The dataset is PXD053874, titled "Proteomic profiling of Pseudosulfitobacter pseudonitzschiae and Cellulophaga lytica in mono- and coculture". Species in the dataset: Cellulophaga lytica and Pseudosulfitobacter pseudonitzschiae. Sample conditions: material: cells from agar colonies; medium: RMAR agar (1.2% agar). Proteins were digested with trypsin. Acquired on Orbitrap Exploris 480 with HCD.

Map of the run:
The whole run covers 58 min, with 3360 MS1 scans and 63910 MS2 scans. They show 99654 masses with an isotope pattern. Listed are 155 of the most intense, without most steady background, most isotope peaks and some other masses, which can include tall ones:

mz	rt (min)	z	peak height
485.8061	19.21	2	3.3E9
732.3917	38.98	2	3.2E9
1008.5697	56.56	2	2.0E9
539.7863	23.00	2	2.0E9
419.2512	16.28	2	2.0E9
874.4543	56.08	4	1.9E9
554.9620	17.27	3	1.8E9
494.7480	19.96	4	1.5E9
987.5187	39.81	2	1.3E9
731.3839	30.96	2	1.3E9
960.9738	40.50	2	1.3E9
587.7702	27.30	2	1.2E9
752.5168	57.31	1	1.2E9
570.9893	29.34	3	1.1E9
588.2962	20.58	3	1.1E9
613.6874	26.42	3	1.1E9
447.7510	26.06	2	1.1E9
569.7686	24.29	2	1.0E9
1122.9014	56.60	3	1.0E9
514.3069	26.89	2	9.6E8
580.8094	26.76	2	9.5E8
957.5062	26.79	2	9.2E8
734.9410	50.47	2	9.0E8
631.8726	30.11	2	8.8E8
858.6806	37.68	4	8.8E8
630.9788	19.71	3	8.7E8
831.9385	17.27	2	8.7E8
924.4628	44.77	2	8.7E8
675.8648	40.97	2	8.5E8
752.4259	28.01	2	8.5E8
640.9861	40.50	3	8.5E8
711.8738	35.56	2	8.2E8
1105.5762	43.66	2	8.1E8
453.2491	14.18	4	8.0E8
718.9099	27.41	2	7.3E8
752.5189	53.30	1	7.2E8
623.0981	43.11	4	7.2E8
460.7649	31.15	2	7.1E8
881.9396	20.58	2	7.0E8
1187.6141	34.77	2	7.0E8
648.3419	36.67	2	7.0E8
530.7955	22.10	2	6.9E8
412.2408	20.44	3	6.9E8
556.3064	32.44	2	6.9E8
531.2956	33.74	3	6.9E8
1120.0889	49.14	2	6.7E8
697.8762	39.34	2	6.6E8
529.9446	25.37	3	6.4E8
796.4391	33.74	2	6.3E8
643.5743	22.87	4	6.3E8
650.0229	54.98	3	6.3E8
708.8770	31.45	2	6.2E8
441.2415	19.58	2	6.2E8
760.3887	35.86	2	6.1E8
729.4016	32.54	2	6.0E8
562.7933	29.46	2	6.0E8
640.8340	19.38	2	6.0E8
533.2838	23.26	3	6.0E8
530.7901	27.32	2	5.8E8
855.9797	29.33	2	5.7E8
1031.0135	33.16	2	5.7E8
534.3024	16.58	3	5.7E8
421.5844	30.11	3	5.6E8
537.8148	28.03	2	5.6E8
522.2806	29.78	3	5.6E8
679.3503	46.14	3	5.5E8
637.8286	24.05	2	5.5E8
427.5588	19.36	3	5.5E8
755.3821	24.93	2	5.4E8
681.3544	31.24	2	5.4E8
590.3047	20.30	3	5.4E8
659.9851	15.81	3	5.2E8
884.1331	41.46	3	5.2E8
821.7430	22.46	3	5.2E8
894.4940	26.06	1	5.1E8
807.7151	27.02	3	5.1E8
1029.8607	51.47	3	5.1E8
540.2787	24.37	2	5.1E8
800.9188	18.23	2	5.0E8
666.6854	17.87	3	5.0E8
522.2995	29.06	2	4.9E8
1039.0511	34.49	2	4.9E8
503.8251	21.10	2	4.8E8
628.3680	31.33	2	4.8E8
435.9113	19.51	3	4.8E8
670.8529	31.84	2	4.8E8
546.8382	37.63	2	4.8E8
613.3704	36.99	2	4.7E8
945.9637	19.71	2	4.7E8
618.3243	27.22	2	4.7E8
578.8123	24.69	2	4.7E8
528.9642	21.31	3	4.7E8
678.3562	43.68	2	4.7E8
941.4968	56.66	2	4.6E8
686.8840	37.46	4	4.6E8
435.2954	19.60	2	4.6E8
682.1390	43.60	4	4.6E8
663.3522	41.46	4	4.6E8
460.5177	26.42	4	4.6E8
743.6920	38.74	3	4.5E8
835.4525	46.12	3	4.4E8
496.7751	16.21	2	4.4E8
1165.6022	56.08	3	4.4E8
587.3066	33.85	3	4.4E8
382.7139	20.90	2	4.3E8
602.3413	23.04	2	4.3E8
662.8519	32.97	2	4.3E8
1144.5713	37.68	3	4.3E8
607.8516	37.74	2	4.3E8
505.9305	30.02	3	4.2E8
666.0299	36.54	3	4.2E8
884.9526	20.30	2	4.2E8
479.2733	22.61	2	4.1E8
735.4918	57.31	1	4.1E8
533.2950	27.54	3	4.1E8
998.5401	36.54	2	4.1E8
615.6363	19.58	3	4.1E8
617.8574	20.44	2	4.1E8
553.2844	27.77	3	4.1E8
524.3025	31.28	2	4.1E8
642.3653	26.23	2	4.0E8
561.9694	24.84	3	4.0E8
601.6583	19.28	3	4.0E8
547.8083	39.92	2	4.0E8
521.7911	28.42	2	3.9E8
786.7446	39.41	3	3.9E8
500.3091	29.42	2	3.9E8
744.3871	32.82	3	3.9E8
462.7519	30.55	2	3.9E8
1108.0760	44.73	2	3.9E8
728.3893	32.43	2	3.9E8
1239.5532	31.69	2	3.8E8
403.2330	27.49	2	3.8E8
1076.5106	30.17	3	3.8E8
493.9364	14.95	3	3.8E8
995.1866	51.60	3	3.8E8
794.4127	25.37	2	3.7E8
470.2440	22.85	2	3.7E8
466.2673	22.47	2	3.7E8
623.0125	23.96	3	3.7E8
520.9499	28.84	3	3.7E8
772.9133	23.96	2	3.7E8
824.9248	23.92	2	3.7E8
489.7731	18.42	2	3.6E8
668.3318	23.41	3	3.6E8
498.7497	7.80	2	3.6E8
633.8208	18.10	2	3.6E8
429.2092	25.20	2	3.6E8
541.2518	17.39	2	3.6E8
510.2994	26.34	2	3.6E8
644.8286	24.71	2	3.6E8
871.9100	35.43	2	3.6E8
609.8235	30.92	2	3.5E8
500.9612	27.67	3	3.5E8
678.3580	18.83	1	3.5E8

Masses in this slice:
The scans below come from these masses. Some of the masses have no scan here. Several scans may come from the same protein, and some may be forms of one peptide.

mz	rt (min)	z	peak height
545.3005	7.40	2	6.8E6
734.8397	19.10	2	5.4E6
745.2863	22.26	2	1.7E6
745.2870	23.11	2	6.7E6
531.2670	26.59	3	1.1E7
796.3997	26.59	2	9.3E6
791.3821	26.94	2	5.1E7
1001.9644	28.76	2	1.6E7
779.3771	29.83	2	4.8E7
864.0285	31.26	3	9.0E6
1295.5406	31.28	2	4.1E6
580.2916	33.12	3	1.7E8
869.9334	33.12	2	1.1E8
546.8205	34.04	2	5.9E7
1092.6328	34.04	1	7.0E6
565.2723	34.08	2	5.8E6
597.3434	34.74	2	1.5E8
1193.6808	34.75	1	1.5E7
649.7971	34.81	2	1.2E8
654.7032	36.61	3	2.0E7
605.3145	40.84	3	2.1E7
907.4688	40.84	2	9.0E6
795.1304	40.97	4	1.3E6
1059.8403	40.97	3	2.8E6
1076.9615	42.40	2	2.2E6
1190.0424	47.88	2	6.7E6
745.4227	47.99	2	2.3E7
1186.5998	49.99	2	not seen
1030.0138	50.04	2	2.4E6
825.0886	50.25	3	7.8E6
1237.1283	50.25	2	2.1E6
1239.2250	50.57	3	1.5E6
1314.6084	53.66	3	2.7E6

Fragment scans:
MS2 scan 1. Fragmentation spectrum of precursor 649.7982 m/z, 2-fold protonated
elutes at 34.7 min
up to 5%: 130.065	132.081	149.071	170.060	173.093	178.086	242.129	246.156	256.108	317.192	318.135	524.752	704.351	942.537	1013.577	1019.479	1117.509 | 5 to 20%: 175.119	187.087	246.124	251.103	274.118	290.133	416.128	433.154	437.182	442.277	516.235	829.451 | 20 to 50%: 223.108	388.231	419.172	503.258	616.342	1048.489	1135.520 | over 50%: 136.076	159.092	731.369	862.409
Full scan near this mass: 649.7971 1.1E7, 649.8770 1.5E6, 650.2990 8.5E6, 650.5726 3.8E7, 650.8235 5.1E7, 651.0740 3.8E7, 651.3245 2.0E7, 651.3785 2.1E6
Top hit: YSWMDIDAAAR
P(correct): 99%
Protein: Gliding motility-associated lipoprotein GldK (Celly_0759, F0RCB4)
Labelled peaks: 136.08 immonium Y | 159.09 immonium W | 175.12 y1 | 223.11 a2 | 246.12 internal SW-CO | 246.16 y2 | 251.10 b2 | 256.11 internal SW-H2O | 274.12 internal SW | 317.19 y3 | 388.23 y4 | 419.17 b3-H2O | 433.15 internal WMD | 437.18 b3 | 503.26 y5 | 516.24 y9-NH3^2+ | 524.75 y9^2+ | 616.34 y6 | 731.37 y7 | 862.41 y8 | 1048.49 y9 | 1117.51 y10-H2O | 1135.52 y10

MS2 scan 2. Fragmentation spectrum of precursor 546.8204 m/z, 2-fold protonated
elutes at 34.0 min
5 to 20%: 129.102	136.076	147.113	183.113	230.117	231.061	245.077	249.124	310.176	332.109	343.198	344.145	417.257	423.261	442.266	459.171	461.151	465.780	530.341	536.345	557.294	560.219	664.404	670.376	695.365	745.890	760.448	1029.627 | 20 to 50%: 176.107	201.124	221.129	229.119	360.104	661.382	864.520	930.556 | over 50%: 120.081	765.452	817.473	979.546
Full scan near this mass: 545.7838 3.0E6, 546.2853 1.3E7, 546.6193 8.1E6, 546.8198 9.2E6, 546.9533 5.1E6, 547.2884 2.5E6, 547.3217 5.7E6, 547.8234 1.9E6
Top hit: IDVTQLIYK
P(correct): 99%
Protein: Gliding motility-associated lipoprotein GldK (Celly_0759, F0RCB4)
Labelled peaks: 129.10 y1-H2O | 136.08 immonium Y | 147.11 y1 | 201.12 a2 | 229.12 b2 | 310.18 y2 | 343.20 internal TQL | 423.26 y3 | 442.27 internal VTQL | 536.35 y4 | 557.29 b5 | 664.40 y5 | 670.38 b6 | 765.45 y6 | 864.52 y7 | 979.55 y8

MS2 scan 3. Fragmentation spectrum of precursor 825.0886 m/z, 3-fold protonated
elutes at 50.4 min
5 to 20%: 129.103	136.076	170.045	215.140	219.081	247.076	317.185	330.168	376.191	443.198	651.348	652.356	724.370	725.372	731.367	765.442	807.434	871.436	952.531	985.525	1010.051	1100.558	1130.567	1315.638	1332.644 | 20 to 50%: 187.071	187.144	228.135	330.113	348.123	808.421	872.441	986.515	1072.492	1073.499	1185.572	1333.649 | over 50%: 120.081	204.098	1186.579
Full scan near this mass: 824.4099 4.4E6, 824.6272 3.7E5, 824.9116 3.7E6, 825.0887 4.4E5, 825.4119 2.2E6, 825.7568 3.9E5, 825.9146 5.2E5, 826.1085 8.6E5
Top hit: TIDVTQLIYKYSWMDIDAAAR
P(correct): 60%
Other candidates: none of these 40%
Protein: Gliding motility-associated lipoprotein GldK (Celly_0759, F0RCB4), if the peptide is right
Labelled peaks: 136.08 immonium Y | 187.14 a2 | 215.14 b2 | 330.17 b3 | 731.37 y7 | 1186.58 y20^2+

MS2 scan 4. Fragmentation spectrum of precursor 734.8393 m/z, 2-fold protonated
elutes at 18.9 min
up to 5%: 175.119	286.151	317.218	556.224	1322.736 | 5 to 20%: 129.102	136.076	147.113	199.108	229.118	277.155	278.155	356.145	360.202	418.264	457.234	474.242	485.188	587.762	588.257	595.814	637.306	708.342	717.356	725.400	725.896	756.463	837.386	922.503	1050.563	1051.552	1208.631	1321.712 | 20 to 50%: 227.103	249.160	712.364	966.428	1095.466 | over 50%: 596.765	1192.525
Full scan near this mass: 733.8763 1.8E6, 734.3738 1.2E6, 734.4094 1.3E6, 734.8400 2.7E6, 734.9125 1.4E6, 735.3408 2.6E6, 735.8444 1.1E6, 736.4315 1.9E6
Top hit: YIPEEEAYNGQR
P(correct): 99%
Protein: Gliding motility-associated lipoprotein GldK (Celly_0759, F0RCB4)
Labelled peaks: 136.08 immonium Y | 175.12 y1 | 199.11 internal PE-CO | 227.10 internal PE | 249.16 a2 | 277.16 b2 | 286.15 y2-NH3 | 356.15 internal PEE | 360.20 y3 | 474.24 y4 | 485.19 internal PEEE | 556.22 internal PEEEA | 587.76 y10-H2O^2+ | 588.26 y10-NH3^2+ | 596.77 y10^2+ | 637.31 y5 | 708.34 y6 | 837.39 y7 | 966.43 y8 | 1095.47 y9 | 1192.53 y10

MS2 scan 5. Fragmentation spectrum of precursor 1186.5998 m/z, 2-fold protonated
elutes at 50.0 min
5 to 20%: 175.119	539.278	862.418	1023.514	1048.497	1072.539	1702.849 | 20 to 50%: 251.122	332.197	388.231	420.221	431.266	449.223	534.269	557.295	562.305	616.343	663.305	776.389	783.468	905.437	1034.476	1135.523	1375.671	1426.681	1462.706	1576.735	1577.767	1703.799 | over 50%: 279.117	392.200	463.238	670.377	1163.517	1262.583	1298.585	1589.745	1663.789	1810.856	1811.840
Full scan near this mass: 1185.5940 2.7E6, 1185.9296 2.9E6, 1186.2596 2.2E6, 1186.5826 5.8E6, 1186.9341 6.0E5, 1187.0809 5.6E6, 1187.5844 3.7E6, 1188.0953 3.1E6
Against scan 1, the neutral mass is about 1073.60 Da heavier. The peaks in common include that scan's y1, y4, y6, y8, y9 and y10.
Top hit: IDVTQLIYKYSWMDIDAAAR
P(correct): 99%
Protein: Gliding motility-associated lipoprotein GldK (Celly_0759, F0RCB4)
Labelled peaks: 175.12 y1 | 388.23 y4 | 539.28 b5-H2O | 557.30 b5 | 616.34 y6 | 670.38 b6 | 783.47 b7 | 862.42 y8 | 1048.50 y9 | 1072.54 y18^2+ | 1135.52 y10 | 1298.59 y11 | 1426.68 y12 | 1589.75 y13 | 1702.85 y14

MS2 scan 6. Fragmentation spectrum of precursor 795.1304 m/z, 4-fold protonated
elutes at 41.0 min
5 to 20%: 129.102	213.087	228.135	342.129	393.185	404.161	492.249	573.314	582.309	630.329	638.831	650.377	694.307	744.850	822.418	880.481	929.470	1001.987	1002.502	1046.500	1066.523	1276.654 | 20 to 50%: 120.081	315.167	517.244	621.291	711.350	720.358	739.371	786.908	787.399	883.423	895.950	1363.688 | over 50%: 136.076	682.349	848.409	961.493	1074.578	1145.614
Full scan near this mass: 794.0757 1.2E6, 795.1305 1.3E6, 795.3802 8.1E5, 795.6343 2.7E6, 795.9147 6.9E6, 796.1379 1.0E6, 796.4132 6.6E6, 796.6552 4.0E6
Top hit: ALNKDEKLIWDTSEFPDEYYVEVMDK
P(correct): 90%
Protein: Gliding motility-associated lipoprotein GldK (Celly_0759, F0RCB4)
Labelled peaks: 120.08 immonium F | 129.10 y1-H2O | 136.08 immonium Y | 342.13 internal PDE | 393.19 y3 | 492.25 y4 | 621.29 y5 | 694.31 y11^2+ | 711.35 b18^3+ | 720.36 y6 | 822.42 b14^2+ | 883.42 y7 | 895.95 b15^2+ | 1001.99 b17^2+ | 1046.50 y8 | 1066.52 b18^2+

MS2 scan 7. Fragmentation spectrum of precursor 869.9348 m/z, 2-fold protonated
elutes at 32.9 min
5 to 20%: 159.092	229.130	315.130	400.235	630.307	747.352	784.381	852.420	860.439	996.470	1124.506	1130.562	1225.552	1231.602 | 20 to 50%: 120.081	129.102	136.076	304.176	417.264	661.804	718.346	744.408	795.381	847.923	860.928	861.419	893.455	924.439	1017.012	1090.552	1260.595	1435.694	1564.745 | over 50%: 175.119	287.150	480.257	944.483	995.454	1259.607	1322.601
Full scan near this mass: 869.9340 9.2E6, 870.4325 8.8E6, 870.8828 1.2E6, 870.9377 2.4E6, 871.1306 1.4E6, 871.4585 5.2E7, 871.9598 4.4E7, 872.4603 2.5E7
Top hit: FRLPTEAEWEYAAR
P(correct): 99%
Protein: Gliding motility-associated lipoprotein GldK (Celly_0759, F0RCB4)
Labelled peaks: 120.08 immonium F | 136.08 immonium Y | 159.09 immonium W | 175.12 y1 | 229.13 y2-NH3 | 287.15 b2-NH3 | 304.18 b2 | 400.24 b3-NH3 | 417.26 b3 | 480.26 y4 | 630.31 b10^2+ | 661.80 y11^2+ | 718.35 y12^2+ | 744.41 b6 | 747.35 b12^2+ | 795.38 y6 | 860.93 p-H2O^2+ | 861.42 p-NH3^2+ | 944.48 b8 | 995.45 y8 | 1124.51 y9 | 1130.56 b9 | 1225.55 y10 | 1259.61 b10 | 1322.60 y11 | 1435.69 y12 | 1564.75 b13

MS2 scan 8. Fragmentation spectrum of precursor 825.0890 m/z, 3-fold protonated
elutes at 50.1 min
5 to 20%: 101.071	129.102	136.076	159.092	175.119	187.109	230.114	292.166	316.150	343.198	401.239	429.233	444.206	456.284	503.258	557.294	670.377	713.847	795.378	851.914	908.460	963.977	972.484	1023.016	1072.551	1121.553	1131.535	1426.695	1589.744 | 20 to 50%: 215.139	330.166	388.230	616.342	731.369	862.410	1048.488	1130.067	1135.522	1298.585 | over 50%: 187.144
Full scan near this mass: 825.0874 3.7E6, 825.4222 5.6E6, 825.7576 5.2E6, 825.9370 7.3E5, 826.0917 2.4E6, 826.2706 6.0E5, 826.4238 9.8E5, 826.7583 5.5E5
Compared with scan 5, this peptide measures about 101.06 Da heavier. Shared peaks include scan 5's y4, y6, y8, y9, y10, y11, y13 and y18^2+.
Top hit: TIDVTQLIYKYSWMDIDAAAR
P(correct): 99%
Protein: Gliding motility-associated lipoprotein GldK (Celly_0759, F0RCB4)
Labelled peaks: 101.07 immonium Q | 136.08 immonium Y | 159.09 immonium W | 175.12 y1 | 187.14 a2 | 215.14 b2 | 230.11 internal TQ | 292.17 internal YK | 316.15 internal DVT | 330.17 b3 | 343.20 internal TQL | 388.23 y4 | 401.24 a4 | 429.23 b4 | 456.28 internal TQLI | 503.26 y5 | 616.34 y6 | 713.85 y12^2+ | 731.37 y7 | 795.38 y13^2+ | 851.91 y14^2+ | 862.41 y8 | 908.46 y15^2+ | 963.98 y16-NH3^2+ | 972.48 y16^2+ | 1023.02 y17^2+ | 1048.49 y9 | 1072.55 y18^2+ | 1121.55 y19-NH3^2+ | 1130.07 y19^2+ | 1135.52 y10 | 1298.59 y11 | 1589.74 y13

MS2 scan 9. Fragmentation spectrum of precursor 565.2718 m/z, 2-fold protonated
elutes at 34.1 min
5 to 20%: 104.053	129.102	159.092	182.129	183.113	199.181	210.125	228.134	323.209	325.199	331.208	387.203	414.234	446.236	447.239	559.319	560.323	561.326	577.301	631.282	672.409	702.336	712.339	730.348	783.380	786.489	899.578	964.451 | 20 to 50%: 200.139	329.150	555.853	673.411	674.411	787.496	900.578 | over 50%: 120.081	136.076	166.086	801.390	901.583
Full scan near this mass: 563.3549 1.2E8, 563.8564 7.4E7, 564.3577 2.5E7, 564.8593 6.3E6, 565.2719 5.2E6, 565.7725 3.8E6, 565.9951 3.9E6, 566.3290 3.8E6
Top hit: GGSWKDVAYF
P(correct): 80%
Other candidates: none of these 20%
Protein: Gliding motility-associated lipoprotein GldK (Celly_0759, F0RCB4), if the peptide is right
Labelled peaks: 120.08 immonium F | 136.08 immonium Y | 159.09 immonium W | 166.09 y1 | 329.15 y2 | 414.23 internal KDVA | 631.28 b6 | 712.34 b7-H2O | 730.35 b7 | 783.38 b8-H2O | 801.39 b8 | 964.45 b9

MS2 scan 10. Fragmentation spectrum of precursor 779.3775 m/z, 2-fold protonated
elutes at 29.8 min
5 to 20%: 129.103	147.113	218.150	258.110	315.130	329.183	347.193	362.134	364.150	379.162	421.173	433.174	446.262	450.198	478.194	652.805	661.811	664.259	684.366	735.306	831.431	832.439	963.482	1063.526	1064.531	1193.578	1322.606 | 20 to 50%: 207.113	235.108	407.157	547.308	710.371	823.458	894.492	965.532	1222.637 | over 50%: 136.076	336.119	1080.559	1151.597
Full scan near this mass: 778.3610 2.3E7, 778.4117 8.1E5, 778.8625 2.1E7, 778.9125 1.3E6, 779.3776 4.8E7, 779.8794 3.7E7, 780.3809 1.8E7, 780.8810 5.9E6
Top hit: GDYAADAALYTVEAK
P(correct): 99%
Protein: Gliding motility-associated lipoprotein GldK (Celly_0759, F0RCB4)
Labelled peaks: 129.10 y1-H2O | 136.08 immonium Y | 147.11 y1 | 207.11 internal YA-CO | 218.15 y2 | 235.11 internal YA | 258.11 internal AAD | 329.18 y3-H2O | 336.12 b3 | 347.19 y3 | 379.16 a4 | 407.16 b4 | 421.17 internal DYAA | 446.26 y4 | 450.20 a5 | 478.19 b5 | 547.31 y5 | 664.26 b7 | 710.37 y6 | 823.46 y7 | 894.49 y8 | 965.53 y9 | 1063.53 y10-NH3 | 1080.56 y10 | 1151.60 y11 | 1222.64 y12

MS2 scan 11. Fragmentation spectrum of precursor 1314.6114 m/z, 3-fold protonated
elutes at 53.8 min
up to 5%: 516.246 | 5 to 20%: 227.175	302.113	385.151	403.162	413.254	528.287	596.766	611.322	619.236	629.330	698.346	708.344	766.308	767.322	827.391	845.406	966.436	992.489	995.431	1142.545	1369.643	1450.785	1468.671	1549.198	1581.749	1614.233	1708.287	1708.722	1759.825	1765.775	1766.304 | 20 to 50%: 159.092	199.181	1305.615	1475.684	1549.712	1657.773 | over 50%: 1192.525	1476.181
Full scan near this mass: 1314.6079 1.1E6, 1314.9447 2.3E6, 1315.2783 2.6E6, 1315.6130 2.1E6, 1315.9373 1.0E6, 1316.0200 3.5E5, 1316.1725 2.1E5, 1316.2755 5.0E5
Relative to scan 4, the neutral mass is about 2473.15 Da heavier. The peaks in common include that scan's y6, y8, y10 and y10^2+.
Top hit: LIWDTSEFPDEYYVEVMDKLYIPEEEAYNGQR
P(correct): 90%
Protein: Gliding motility-associated lipoprotein GldK (Celly_0759, F0RCB4)
Labelled peaks: 159.09 immonium W | 199.18 a2 | 227.18 b2 | 302.11 internal WD | 385.15 internal WDT-H2O | 403.16 internal WDT | 413.25 b3 | 516.25 internal IWDT | 528.29 b4 | 596.77 y10^2+ | 611.32 b5-H2O | 629.33 b5 | 698.35 b6-H2O | 708.34 y6 | 767.32 internal PDEYYV | 827.39 b7-H2O | 845.41 b7 | 966.44 y8 | 992.49 b8 | 1192.53 y10 | 1305.62 y11 | 1369.64 y22^2+ | 1468.67 y12 | 1475.68 y24^2+ | 1476.18 y24^2+ isotope | 1549.20 y25^2+ | 1581.75 y13

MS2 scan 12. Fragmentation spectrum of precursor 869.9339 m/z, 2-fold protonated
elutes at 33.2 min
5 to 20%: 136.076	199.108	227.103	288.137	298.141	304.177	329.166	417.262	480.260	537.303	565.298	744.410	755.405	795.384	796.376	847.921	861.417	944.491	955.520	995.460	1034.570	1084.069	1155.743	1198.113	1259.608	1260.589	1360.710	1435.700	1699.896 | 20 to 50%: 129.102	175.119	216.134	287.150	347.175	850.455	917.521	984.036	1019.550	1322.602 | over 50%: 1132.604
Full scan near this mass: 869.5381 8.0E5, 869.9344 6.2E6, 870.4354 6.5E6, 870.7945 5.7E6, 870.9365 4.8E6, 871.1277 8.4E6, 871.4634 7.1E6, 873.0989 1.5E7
Same precursor as scan 7 and at about the same time. Shared peaks include that scan's b8, b10, y1, y4, y6, y8, y11 and y12.
Top hit: FRLPTEAEWEYAAR
P(correct): 90%
Protein: Gliding motility-associated lipoprotein GldK (Celly_0759, F0RCB4)
Labelled peaks: 136.08 immonium Y | 175.12 y1 | 287.15 b2-NH3 | 304.18 b2 | 417.26 b3 | 480.26 y4 | 744.41 b6 | 795.38 y6 | 861.42 p-NH3^2+ | 944.49 b8 | 995.46 y8 | 1259.61 b10 | 1322.60 y11 | 1435.70 y12

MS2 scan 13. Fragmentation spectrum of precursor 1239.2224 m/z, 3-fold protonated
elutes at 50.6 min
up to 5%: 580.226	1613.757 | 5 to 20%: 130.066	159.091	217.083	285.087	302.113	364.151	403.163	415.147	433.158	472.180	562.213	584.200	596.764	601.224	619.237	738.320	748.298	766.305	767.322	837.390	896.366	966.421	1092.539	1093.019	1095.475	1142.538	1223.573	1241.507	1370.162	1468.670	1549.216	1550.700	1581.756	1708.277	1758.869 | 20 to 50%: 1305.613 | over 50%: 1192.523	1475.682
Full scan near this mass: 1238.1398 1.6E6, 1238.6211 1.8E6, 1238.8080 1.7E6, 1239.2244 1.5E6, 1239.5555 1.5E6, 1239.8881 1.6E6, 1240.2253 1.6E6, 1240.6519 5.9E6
Compared with scan 11, this peptide measures about 226.17 Da lighter. Recurring here: that scan's y8, y10, y10^2+, y11, y12, y13, y24^2+ and y25^2+. Shifted by that mass: that scan's b4 to 302.11 (b2 here), b5 to 403.16 (b3 here), b7 to 619.24 (b5 here), b8 to 766.31 (b6 here).
Top hit: WDTSEFPDEYYVEVMDKLYIPEEEAYNGQR
P(correct): 90%
Protein: Gliding motility-associated lipoprotein GldK (Celly_0759, F0RCB4)
Labelled peaks: 159.09 immonium W | 217.08 internal DT | 302.11 b2 | 364.15 internal SEF | 403.16 b3 | 433.16 internal DTSE | 472.18 b4-H2O | 596.76 y10^2+ | 601.22 b5-H2O | 619.24 b5 | 748.30 b6-H2O | 766.31 b6 | 767.32 internal PDEYYV | 837.39 y7 | 966.42 y8 | 1095.48 y9 | 1192.52 y10 | 1223.57 y20^2+ | 1305.61 y11 | 1468.67 y12 | 1475.68 y24^2+ | 1549.22 y25^2+ | 1581.76 y13 | 1613.76 y26^2+

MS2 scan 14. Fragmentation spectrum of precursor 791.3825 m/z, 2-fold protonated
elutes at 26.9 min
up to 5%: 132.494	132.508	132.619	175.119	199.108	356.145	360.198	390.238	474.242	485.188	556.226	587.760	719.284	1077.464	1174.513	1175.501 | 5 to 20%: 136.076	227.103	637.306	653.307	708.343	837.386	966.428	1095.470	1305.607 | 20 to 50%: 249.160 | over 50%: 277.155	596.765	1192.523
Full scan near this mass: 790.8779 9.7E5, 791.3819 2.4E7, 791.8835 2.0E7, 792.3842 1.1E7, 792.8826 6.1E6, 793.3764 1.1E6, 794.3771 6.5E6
Relative to scan 4, the neutral mass is about 113.09 Da heavier. Shared peaks include that scan's y4, y5, y6, y7, y8, y9, y10 and y10^2+. Shifted by that mass: that scan's b2 to 390.24 (b3 here).
Top hit: LYIPEEEAYNGQR
P(correct): 99%
Protein: Gliding motility-associated lipoprotein GldK (Celly_0759, F0RCB4)
Labelled peaks: 136.08 immonium Y | 175.12 y1 | 199.11 internal PE-CO | 227.10 internal PE | 249.16 a2 | 277.16 b2 | 356.15 internal PEE | 360.20 y3 | 390.24 b3 | 474.24 y4 | 485.19 internal PEEE | 556.23 internal PEEEA | 587.76 y10-H2O^2+ | 596.77 y10^2+ | 637.31 y5 | 653.31 y11^2+ | 708.34 y6 | 719.28 internal PEEEAY | 837.39 y7 | 966.43 y8 | 1077.46 y9-H2O | 1095.47 y9 | 1174.51 y10-H2O | 1175.50 y10-NH3 | 1192.52 y10 | 1305.61 y11

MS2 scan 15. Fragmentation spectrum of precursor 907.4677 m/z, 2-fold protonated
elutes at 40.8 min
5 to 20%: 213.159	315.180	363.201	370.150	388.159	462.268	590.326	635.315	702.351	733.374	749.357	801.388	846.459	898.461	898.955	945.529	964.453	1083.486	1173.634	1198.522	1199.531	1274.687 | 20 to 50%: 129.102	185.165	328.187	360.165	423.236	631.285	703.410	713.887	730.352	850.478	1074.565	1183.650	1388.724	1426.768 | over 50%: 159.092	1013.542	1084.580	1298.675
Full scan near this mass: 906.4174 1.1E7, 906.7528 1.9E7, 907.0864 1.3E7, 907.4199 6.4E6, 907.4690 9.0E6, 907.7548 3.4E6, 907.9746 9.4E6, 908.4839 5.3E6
Top hit: GGSWKDVAYFLQVSTR
P(correct): 99%
Protein: Gliding motility-associated lipoprotein GldK (Celly_0759, F0RCB4)
Labelled peaks: 159.09 immonium W | 315.18 internal WK | 360.17 a4 | 363.20 y3 | 370.15 b4-H2O | 388.16 b4 | 462.27 y4 | 590.33 y5 | 631.29 b6 | 703.41 y6 | 713.89 y12^2+ | 730.35 b7 | 801.39 b8 | 850.48 y7 | 898.46 p-H2O^2+ | 898.96 p-NH3^2+ | 964.45 b9 | 1013.54 y8 | 1084.58 y9 | 1183.65 y10 | 1298.68 y11 | 1426.77 y12

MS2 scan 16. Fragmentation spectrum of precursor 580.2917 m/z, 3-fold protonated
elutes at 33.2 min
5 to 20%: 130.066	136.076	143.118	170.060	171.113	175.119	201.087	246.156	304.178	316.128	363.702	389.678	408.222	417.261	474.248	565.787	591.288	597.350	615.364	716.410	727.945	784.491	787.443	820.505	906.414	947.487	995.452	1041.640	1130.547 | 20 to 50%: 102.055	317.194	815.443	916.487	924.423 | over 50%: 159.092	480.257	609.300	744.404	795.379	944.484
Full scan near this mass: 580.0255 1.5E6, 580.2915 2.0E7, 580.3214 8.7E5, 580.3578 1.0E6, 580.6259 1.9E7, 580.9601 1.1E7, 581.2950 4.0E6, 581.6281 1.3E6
The same neutral mass as scan 12, in a different charge state and at about the same time. The peaks in common include scan 12's b2, b3, b6, b8, y1, y4, y6 and y8.
Top hit: FRLPTEAEWEYAAR
P(correct): 99%
Protein: Gliding motility-associated lipoprotein GldK (Celly_0759, F0RCB4)
Labelled peaks: 102.06 immonium E | 136.08 immonium Y | 159.09 immonium W | 175.12 y1 | 201.09 internal EA | 246.16 y2 | 304.18 b2 | 316.13 internal EW | 317.19 y3 | 363.70 b6-H2O^2+ | 389.68 y6-NH3^2+ | 408.22 b7^2+ | 417.26 b3 | 480.26 y4 | 565.79 b9^2+ | 591.29 y5-H2O | 597.35 b5-H2O | 609.30 y5 | 615.36 b5 | 716.41 a6 | 744.40 b6 | 787.44 a7 | 795.38 y6 | 815.44 b7 | 906.41 y7-H2O | 916.49 a8 | 924.42 y7 | 944.48 b8 | 995.45 y8

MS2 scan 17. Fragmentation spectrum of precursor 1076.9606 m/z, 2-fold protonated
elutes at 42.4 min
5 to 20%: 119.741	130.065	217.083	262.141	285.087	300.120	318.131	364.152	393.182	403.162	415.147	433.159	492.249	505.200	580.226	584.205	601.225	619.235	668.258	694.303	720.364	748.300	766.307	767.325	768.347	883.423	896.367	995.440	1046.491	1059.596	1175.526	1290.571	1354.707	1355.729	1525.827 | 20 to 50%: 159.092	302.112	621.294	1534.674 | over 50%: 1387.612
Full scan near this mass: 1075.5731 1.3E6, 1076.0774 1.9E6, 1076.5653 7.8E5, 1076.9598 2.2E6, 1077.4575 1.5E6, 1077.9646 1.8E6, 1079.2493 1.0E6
Relative to scan 6, this peptide measures about 1024.59 Da lighter. The peaks in common include scan 6's y3, y4, y5, y6, y7, y8 and y11^2+.
Top hit: WDTSEFPDEYYVEVMDK
P(correct): 99%
Protein: Gliding motility-associated lipoprotein GldK (Celly_0759, F0RCB4)
Labelled peaks: 159.09 immonium W | 217.08 internal DT | 262.14 y2 | 300.12 internal TSE-H2O | 302.11 b2 | 318.13 internal TSE | 364.15 internal SEF | 393.18 y3 | 403.16 b3 | 433.16 internal DTSE | 492.25 y4 | 601.23 b5-H2O | 619.24 b5 | 621.29 y5 | 668.26 internal PDEYY | 694.30 y11^2+ | 720.36 y6 | 748.30 b6-H2O | 766.31 b6 | 767.33 internal PDEYYV | 883.42 y7 | 1046.49 y8 | 1175.53 y9 | 1290.57 y10 | 1387.61 y11 | 1534.67 y12

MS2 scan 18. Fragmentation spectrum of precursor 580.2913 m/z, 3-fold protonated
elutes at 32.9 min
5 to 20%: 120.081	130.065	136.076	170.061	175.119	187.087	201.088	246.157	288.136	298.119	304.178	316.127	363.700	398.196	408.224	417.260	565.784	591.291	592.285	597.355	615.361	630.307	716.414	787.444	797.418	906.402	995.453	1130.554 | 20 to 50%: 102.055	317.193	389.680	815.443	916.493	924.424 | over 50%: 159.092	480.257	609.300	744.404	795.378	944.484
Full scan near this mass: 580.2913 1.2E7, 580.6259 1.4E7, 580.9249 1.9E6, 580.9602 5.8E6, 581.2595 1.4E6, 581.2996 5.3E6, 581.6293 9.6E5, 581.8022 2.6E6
The same neutral mass as scan 12, at another charge and at about the same time. The peaks in common include that scan's b2, b3, b6, b8, y1, y4, y6 and y8.
Top hit: FRLPTEAEWEYAAR
P(correct): 99%
Protein: Gliding motility-associated lipoprotein GldK (Celly_0759, F0RCB4)
Labelled peaks: 102.06 immonium E | 120.08 immonium F | 136.08 immonium Y | 159.09 immonium W | 175.12 y1 | 201.09 internal EA | 246.16 y2 | 288.14 internal EW-CO | 298.12 internal EW-H2O | 304.18 b2 | 316.13 internal EW | 317.19 y3 | 363.70 b6-H2O^2+ | 389.68 y6-NH3^2+ | 398.20 y6^2+ | 408.22 b7^2+ | 417.26 b3 | 480.26 y4 | 565.78 b9^2+ | 591.29 y5-H2O | 597.36 b5-H2O | 609.30 y5 | 615.36 b5 | 630.31 b10^2+ | 716.41 a6 | 744.40 b6 | 787.44 a7 | 795.38 y6 | 815.44 b7 | 906.40 y7-H2O | 916.49 a8 | 924.42 y7 | 944.48 b8 | 995.45 y8 | 1130.55 b9

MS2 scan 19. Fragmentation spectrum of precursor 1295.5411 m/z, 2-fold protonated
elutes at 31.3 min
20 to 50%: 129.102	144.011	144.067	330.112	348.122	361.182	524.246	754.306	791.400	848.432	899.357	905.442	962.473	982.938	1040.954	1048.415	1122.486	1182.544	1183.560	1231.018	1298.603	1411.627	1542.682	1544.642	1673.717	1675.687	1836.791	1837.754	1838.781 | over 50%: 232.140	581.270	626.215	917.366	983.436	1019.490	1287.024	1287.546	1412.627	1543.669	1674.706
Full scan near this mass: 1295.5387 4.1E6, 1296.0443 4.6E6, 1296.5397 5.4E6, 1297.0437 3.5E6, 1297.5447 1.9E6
Top hit: MSEYDKYMMDNYGGGGPLGYEGR
P(correct): 99%
Protein: Gliding motility-associated lipoprotein GldK (Celly_0759, F0RCB4)
Labelled peaks: 232.14 y2 | 330.11 b3-H2O | 348.12 b3 | 361.18 y3 | 524.25 y4 | 581.27 y5 | 626.22 b5 | 754.31 b6 | 791.40 y7 | 848.43 y8 | 899.36 b7-H2O | 905.44 y9 | 917.37 b7 | 962.47 y10 | 982.94 y18^2+ | 1019.49 y11 | 1048.42 b8 | 1182.54 y12 | 1287.02 p-NH3^2+ | 1411.63 y14 | 1412.63 y14 isotope | 1542.68 y15 | 1673.72 y16 | 1836.79 y17

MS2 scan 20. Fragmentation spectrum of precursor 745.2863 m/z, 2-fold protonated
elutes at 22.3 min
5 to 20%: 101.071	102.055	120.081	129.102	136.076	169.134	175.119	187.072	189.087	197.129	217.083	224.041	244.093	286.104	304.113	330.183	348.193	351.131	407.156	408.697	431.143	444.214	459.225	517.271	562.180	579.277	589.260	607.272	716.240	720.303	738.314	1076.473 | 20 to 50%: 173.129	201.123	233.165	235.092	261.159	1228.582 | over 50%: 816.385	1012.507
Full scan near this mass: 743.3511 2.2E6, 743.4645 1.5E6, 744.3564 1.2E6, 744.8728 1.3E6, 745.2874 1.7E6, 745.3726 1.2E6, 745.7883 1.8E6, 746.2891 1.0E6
Top hit: TVQDYMGEEDSTD
P(correct): 90%
Protein: Gliding motility-associated lipoprotein GldK (Celly_0759, F0RCB4)
Labelled peaks: 101.07 immonium Q | 102.06 immonium E | 136.08 immonium Y | 173.13 a2 | 201.12 b2 | 217.08 y2-H2O | 235.09 y2 | 304.11 y3-H2O | 407.16 internal QDY | 431.14 internal GEED | 444.21 b4 | 579.28 a5 | 589.26 b5-H2O | 607.27 b5 | 720.30 b6-H2O | 738.31 b6
Likely interfering peptide: IFSEPVPANETER (2+, m/z 744.87): 175.12 y1 | 261.16 b2 | 348.19 b3 | 816.39 y7 | 1012.51 y9 | 1228.58 y11

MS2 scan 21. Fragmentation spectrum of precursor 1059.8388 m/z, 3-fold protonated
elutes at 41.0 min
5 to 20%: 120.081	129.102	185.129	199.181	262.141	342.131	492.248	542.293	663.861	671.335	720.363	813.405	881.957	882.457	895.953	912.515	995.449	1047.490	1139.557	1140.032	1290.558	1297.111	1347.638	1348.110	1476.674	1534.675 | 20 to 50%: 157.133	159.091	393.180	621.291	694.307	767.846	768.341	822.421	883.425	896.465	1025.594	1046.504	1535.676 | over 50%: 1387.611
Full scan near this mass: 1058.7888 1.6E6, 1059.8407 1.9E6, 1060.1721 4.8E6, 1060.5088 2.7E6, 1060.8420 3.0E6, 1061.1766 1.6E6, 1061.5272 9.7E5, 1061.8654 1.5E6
Same neutral mass as scan 6, in a different charge state and at about the same time. Shared peaks include scan 6's b15^2+, y3, y4, y5, y6, y7, y8 and y11^2+.
Top hit: ALNKDEKLIWDTSEFPDEYYVEVMDK
P(correct): 99%
Protein: Gliding motility-associated lipoprotein GldK (Celly_0759, F0RCB4)
Labelled peaks: 120.08 immonium F | 129.10 y1-H2O | 157.13 a2 | 159.09 immonium W | 185.13 b2 | 262.14 y2 | 342.13 internal PDE | 393.18 y3 | 492.25 y4 | 542.29 b5 | 621.29 y5 | 663.86 b11^2+ | 671.34 b6 | 694.31 y11^2+ | 720.36 y6 | 767.85 y12^2+ | 768.34 y12^2+ isotope | 813.41 b14-H2O^2+ | 822.42 b14^2+ | 883.43 y7 | 895.95 b15^2+ | 912.52 b8 | 1025.59 b9 | 1046.50 y8 | 1290.56 y10 | 1387.61 y11 | 1534.68 y12 | 1535.68 y12 isotope

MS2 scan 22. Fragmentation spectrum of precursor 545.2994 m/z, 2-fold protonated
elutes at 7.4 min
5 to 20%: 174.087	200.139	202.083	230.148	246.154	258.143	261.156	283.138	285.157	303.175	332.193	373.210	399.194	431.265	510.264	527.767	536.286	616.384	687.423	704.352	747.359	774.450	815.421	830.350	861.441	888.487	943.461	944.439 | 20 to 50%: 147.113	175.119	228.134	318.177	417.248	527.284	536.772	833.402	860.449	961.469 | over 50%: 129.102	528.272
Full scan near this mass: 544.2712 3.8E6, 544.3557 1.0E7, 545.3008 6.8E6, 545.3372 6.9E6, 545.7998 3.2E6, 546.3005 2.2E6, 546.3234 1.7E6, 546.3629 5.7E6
Top hit: TKLKNDDQK
P(correct): 80%
Other candidates: none of these 20%
Protein: Gliding motility-associated lipoprotein GldK (Celly_0759, F0RCB4), if the peptide is right
Labelled peaks: 129.10 y1-H2O | 147.11 y1 | 230.15 b2 | 258.14 y2-NH3 | 536.29 p-H2O^2+ | 747.36 y6 | 815.42 b7 | 860.45 y7

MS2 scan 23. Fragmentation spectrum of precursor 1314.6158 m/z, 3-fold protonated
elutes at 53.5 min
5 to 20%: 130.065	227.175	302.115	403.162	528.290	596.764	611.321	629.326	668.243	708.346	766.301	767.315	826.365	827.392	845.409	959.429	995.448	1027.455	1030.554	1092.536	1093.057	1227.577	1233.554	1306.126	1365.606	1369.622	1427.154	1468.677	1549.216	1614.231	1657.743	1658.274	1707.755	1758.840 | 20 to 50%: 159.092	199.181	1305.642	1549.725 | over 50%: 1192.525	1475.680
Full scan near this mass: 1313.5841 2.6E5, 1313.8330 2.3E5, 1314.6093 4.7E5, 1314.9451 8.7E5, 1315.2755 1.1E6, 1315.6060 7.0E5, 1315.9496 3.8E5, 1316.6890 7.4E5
The same precursor as scan 11 and at about the same time. Recurring here: that scan's b7, y6, y10, y10^2+, y12, y22^2+, y24^2+ and y25^2+.
Top hit: LIWDTSEFPDEYYVEVMDKLYIPEEEAYNGQR
P(correct): 90%
Protein: Gliding motility-associated lipoprotein GldK (Celly_0759, F0RCB4)
Labelled peaks: 159.09 immonium W | 199.18 a2 | 227.18 b2 | 302.12 internal WD | 403.16 internal WDT | 528.29 b4 | 596.76 y10^2+ | 611.32 b5-H2O | 629.33 b5 | 708.35 y6 | 827.39 b7-H2O | 845.41 b7 | 1092.54 y18^2+ | 1192.53 y10 | 1369.62 y22^2+ | 1427.15 y23^2+ | 1468.68 y12 | 1475.68 y24^2+ | 1549.22 y25^2+ | 1549.73 y25^2+ isotope | 1707.76 y28^2+

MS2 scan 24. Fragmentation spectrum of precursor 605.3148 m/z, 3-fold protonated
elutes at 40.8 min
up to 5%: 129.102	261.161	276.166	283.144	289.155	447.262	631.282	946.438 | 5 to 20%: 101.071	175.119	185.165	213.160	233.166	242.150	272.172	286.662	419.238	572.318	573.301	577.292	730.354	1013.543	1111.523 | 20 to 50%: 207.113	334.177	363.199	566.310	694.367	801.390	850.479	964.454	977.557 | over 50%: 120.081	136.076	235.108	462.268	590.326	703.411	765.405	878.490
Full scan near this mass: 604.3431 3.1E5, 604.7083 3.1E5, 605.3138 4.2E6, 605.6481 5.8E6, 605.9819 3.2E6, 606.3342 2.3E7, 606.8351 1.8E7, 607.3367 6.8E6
The same neutral mass as scan 15, at another charge and at about the same time. Recurring here: that scan's b8, b9, y3, y4, y5, y6, y7 and y8.
Top hit: GGSWKDVAYFLQVSTR
P(correct): 99%
Protein: Gliding motility-associated lipoprotein GldK (Celly_0759, F0RCB4)
Labelled peaks: 101.07 immonium Q | 120.08 immonium F | 136.08 immonium Y | 175.12 y1 | 207.11 internal AY-CO | 233.17 internal FL-CO | 235.11 internal AY | 242.15 internal LQ | 261.16 internal FL | 276.17 y2 | 286.66 y5-H2O^2+ | 334.18 internal VAY | 363.20 y3 | 462.27 y4 | 572.32 y5-H2O | 573.30 y5-NH3 | 590.33 y5 | 631.28 b6 | 703.41 y6 | 730.35 b7 | 801.39 b8 | 850.48 y7 | 946.44 b9-H2O | 964.45 b9 | 1013.54 y8 | 1111.52 b10

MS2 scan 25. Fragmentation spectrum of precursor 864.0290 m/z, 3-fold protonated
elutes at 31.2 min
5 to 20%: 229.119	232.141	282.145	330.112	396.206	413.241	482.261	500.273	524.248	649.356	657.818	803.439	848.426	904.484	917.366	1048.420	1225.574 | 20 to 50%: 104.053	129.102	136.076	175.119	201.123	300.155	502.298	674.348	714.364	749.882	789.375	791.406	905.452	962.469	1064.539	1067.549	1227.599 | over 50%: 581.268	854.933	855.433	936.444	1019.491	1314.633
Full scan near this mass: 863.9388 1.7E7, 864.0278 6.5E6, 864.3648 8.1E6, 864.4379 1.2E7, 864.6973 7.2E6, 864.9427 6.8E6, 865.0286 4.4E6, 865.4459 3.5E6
Same neutral mass as scan 19, at another charge and at about the same time. The peaks in common include that scan's y2, y4, y5, y7, y8, y9, y10 and y11.
Top hit: MSEYDKYMMDNYGGGGPLGYEGR
P(correct): 99%
Protein: Gliding motility-associated lipoprotein GldK (Celly_0759, F0RCB4)
Labelled peaks: 104.05 immonium M | 136.08 immonium Y | 175.12 y1 | 232.14 y2 | 330.11 b3-H2O | 396.21 y7^2+ | 524.25 y4 | 581.27 y5 | 791.41 y7 | 848.43 y8 | 905.45 y9 | 917.37 b7 | 962.47 y10 | 1019.49 y11 | 1048.42 b8

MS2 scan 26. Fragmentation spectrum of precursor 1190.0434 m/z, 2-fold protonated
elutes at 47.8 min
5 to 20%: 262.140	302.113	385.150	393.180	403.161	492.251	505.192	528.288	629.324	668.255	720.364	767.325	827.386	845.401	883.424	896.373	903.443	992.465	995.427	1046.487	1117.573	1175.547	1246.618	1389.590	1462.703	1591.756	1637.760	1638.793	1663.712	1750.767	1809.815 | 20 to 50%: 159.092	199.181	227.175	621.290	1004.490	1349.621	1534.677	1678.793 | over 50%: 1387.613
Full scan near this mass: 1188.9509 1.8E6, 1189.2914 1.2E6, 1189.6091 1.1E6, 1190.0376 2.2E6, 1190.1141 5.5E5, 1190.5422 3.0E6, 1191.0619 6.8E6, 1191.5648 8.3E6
Against scan 17, this peptide measures about 226.17 Da heavier. The peaks in common include that scan's y4, y5, y6, y7, y8, y9, y11 and y12. Moved by the same mass: that scan's b2 to 528.29 (b4 here), b3 to 629.32 (b5 here), b5 to 845.40 (b7 here), b6 to 992.47 (b8 here).
Top hit: LIWDTSEFPDEYYVEVMDK
P(correct): 99%
Protein: Gliding motility-associated lipoprotein GldK (Celly_0759, F0RCB4)
Labelled peaks: 159.09 immonium W | 199.18 a2 | 227.18 b2 | 262.14 y2 | 302.11 internal WD | 385.15 internal WDT-H2O | 393.18 y3 | 403.16 internal WDT | 492.25 y4 | 505.19 internal PDEY | 528.29 b4 | 621.29 y5 | 629.32 b5 | 668.26 internal PDEYY | 720.36 y6 | 767.33 internal PDEYYV | 827.39 b7-H2O | 845.40 b7 | 883.42 y7 | 992.47 b8 | 1046.49 y8 | 1175.55 y9 | 1387.61 y11 | 1534.68 y12 | 1663.71 y13 | 1750.77 y14

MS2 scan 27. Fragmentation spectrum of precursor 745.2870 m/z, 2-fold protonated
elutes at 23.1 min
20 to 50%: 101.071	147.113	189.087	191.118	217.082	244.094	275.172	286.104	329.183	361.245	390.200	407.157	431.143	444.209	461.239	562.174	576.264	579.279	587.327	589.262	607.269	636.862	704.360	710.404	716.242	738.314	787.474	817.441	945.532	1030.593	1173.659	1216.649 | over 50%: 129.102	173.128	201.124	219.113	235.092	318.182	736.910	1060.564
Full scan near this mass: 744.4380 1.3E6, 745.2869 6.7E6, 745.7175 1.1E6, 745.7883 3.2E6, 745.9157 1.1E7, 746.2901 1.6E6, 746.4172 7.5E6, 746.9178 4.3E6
Same precursor as scan 20. The peaks in common include that scan's b2, b4, b5, b6 and y2.
Top hit: TVQDYMGEEDSTD
P(correct): 99%
Protein: Gliding motility-associated lipoprotein GldK (Celly_0759, F0RCB4)
Labelled peaks: 101.07 immonium Q | 173.13 a2 | 201.12 b2 | 217.08 y2-H2O | 235.09 y2 | 329.18 b3 | 407.16 internal QDY | 431.14 internal GEED | 444.21 b4 | 579.28 a5 | 589.26 b5-H2O | 607.27 b5 | 738.31 b6
Likely interfering peptide: AFVLDKLKDANGAK (2+, m/z 745.42): 147.11 y1 | 219.11 b2 | 275.17 y3 | 318.18 b3 | 787.47 b7 | 1030.59 b9

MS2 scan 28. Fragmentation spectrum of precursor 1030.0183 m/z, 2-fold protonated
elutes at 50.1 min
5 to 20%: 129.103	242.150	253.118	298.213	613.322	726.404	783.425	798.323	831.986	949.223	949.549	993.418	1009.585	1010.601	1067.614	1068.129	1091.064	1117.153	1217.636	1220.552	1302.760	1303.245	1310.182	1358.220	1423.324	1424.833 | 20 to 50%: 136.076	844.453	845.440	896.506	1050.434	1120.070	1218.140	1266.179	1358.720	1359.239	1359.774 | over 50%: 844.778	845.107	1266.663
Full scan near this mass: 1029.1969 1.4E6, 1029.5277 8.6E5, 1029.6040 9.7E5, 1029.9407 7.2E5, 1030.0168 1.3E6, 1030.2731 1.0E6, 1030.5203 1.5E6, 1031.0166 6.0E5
Top hit: LAILADELGLGPEDGGIGDYA
P(correct): 90%
Protein: Gliding motility-associated lipoprotein GldK (Celly_0759, F0RCB4)
Labelled peaks: 136.08 immonium Y | 253.12 y2 | 298.21 b3 | 726.40 b7 | 896.51 b9 | 993.42 y10 | 1009.59 b10 | 1050.43 y11 | 1220.55 y13

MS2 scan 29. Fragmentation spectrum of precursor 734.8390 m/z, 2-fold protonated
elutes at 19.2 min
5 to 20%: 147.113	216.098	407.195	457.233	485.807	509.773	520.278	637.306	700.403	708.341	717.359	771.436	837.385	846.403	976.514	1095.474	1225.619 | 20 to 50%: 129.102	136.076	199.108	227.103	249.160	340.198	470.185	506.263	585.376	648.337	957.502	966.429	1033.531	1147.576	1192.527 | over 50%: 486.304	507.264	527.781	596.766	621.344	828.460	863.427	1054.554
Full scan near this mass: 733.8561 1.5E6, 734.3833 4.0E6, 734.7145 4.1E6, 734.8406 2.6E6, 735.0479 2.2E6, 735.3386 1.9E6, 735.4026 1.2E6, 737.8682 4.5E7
The same precursor as scan 4 and at about the same time. Shared peaks include that scan's y5, y6, y7, y8, y9, y10 and y10^2+.
Top hit: YIPEEEAYNGQR
P(correct): 99%
Protein: Gliding motility-associated lipoprotein GldK (Celly_0759, F0RCB4)
Labelled peaks: 136.08 immonium Y | 249.16 a2 | 596.77 y10^2+ | 637.31 y5 | 708.34 y6 | 837.39 y7 | 966.43 y8 | 1095.47 y9 | 1192.53 y10

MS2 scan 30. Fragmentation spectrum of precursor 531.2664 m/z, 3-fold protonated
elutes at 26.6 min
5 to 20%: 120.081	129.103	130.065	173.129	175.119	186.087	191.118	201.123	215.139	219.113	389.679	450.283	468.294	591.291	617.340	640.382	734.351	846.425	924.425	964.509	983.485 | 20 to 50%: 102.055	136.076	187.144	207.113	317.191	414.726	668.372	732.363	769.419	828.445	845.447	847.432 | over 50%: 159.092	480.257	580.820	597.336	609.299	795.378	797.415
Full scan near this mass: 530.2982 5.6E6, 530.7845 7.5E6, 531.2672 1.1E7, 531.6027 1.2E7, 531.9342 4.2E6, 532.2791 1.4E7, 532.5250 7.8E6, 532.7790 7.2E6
Compared with scan 18, this peptide measures about 147.07 Da lighter. Shared peaks include that scan's y1, y3, y4, y5, y6 and y7. Shifted by that mass: that scan's b5 to 468.29 (b4 here), b6 to 597.34 (b5 here), b7 to 668.37 (b6 here), b8 to 797.42 (b7 here), b9 to 983.49 (b8 here).
Top hit: RLPTEAEWEYAAR
P(correct): 99%
Protein: Gliding motility-associated lipoprotein GldK (Celly_0759, F0RCB4)
Labelled peaks: 102.06 immonium E | 136.08 immonium Y | 159.09 immonium W | 175.12 y1 | 317.19 y3 | 389.68 y6-NH3^2+ | 450.28 b4-H2O | 468.29 b4 | 480.26 y4 | 591.29 y5-H2O | 597.34 b5 | 609.30 y5 | 640.38 a6 | 668.37 b6 | 769.42 a7 | 795.38 y6 | 797.42 b7 | 924.43 y7 | 983.49 b8

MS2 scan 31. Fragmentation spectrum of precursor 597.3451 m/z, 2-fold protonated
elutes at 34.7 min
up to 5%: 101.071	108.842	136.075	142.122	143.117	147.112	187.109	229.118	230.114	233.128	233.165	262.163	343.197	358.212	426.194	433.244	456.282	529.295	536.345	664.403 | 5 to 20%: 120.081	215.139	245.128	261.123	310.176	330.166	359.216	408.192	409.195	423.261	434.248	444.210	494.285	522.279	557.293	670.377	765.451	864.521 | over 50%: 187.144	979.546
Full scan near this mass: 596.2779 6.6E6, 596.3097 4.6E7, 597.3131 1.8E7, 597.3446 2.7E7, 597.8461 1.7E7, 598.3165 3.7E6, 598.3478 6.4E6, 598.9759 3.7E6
Against scan 2, the neutral mass is about 101.05 Da heavier. Shared peaks include scan 2's y1, y2, y3, y4, y5, y6, y7 and y8. Moved by the same mass: scan 2's b2 to 330.17 (b3 here).
Top hit: TIDVTQLIYK
P(correct): 99%
Protein: Gliding motility-associated lipoprotein GldK (Celly_0759, F0RCB4)
Labelled peaks: 101.07 immonium Q | 136.08 immonium Y | 147.11 y1 | 187.14 a2 | 215.14 b2 | 229.12 internal ID | 230.11 internal TQ | 310.18 y2 | 330.17 b3 | 343.20 internal TQL | 423.26 y3 | 444.21 internal DVTQ | 456.28 internal TQLI | 536.35 y4 | 664.40 y5 | 765.45 y6 | 864.52 y7 | 979.55 y8

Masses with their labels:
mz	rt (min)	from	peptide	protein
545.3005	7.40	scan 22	TKLKNDDQK (uncertain)	Gliding motility-associated lipoprotein GldK (F0RCB4), if the peptide is right
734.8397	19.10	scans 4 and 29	YIPEEEAYNGQR	Gliding motility-associated lipoprotein GldK (F0RCB4)
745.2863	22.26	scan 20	TVQDYMGEEDSTD	Gliding motility-associated lipoprotein GldK (F0RCB4)
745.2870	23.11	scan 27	TVQDYMGEEDSTD	Gliding motility-associated lipoprotein GldK (F0RCB4)
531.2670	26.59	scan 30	RLPTEAEWEYAAR	Gliding motility-associated lipoprotein GldK (F0RCB4)
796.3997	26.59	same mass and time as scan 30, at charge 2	RLPTEAEWEYAAR	Gliding motility-associated lipoprotein GldK (F0RCB4)
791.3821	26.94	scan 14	LYIPEEEAYNGQR	Gliding motility-associated lipoprotein GldK (F0RCB4)
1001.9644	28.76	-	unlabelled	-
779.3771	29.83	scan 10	GDYAADAALYTVEAK	Gliding motility-associated lipoprotein GldK (F0RCB4)
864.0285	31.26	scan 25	MSEYDKYMMDNYGGGGPLGYEGR	Gliding motility-associated lipoprotein GldK (F0RCB4)
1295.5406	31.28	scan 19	MSEYDKYMMDNYGGGGPLGYEGR	Gliding motility-associated lipoprotein GldK (F0RCB4)
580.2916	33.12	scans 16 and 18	FRLPTEAEWEYAAR	Gliding motility-associated lipoprotein GldK (F0RCB4)
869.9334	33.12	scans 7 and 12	FRLPTEAEWEYAAR	Gliding motility-associated lipoprotein GldK (F0RCB4)
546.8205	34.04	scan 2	IDVTQLIYK	Gliding motility-associated lipoprotein GldK (F0RCB4)
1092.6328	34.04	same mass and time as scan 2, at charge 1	IDVTQLIYK	Gliding motility-associated lipoprotein GldK (F0RCB4)
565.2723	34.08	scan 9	GGSWKDVAYF (uncertain)	Gliding motility-associated lipoprotein GldK (F0RCB4), if the peptide is right
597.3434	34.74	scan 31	TIDVTQLIYK	Gliding motility-associated lipoprotein GldK (F0RCB4)
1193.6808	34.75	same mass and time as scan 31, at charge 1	TIDVTQLIYK	Gliding motility-associated lipoprotein GldK (F0RCB4)
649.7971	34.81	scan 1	YSWMDIDAAAR	Gliding motility-associated lipoprotein GldK (F0RCB4)
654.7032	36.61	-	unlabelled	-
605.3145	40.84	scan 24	GGSWKDVAYFLQVSTR	Gliding motility-associated lipoprotein GldK (F0RCB4)
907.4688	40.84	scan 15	GGSWKDVAYFLQVSTR	Gliding motility-associated lipoprotein GldK (F0RCB4)
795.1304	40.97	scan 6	ALNKDEKLIWDTSEFPDEYYVEVMDK	Gliding motility-associated lipoprotein GldK (F0RCB4)
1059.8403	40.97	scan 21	ALNKDEKLIWDTSEFPDEYYVEVMDK	Gliding motility-associated lipoprotein GldK (F0RCB4)
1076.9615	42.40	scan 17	WDTSEFPDEYYVEVMDK	Gliding motility-associated lipoprotein GldK (F0RCB4)
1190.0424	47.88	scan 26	LIWDTSEFPDEYYVEVMDK	Gliding motility-associated lipoprotein GldK (F0RCB4)
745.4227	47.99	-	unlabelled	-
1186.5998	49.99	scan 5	IDVTQLIYKYSWMDIDAAAR	Gliding motility-associated lipoprotein GldK (F0RCB4)
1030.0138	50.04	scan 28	LAILADELGLGPEDGGIGDYA	Gliding motility-associated lipoprotein GldK (F0RCB4)
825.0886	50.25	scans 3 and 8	TIDVTQLIYKYSWMDIDAAAR	Gliding motility-associated lipoprotein GldK (F0RCB4)
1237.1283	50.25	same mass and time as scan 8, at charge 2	TIDVTQLIYKYSWMDIDAAAR	Gliding motility-associated lipoprotein GldK (F0RCB4)
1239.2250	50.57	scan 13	WDTSEFPDEYYVEVMDKLYIPEEEAYNGQR	Gliding motility-associated lipoprotein GldK (F0RCB4)
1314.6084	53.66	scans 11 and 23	LIWDTSEFPDEYYVEVMDKLYIPEEEAYNGQR	Gliding motility-associated lipoprotein GldK (F0RCB4)

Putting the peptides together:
- Scans 1, 2, 4, 5, 6, 7, 8, 10, 11, 12, 13, 14, 15, 16, 17, 18, 19, 20, 21, 23, 24, 25, 26, 27, 28, 29, 30 and 31: 19 peptides of Gliding motility-associated lipoprotein GldK (Celly_0759, F0RCB4). These scans cover residues 98-118, 127-209, 294-307, 338-352, 403-418 and 434-446 of its 446 residues. Scans 3, 9 and 22 may belong here too.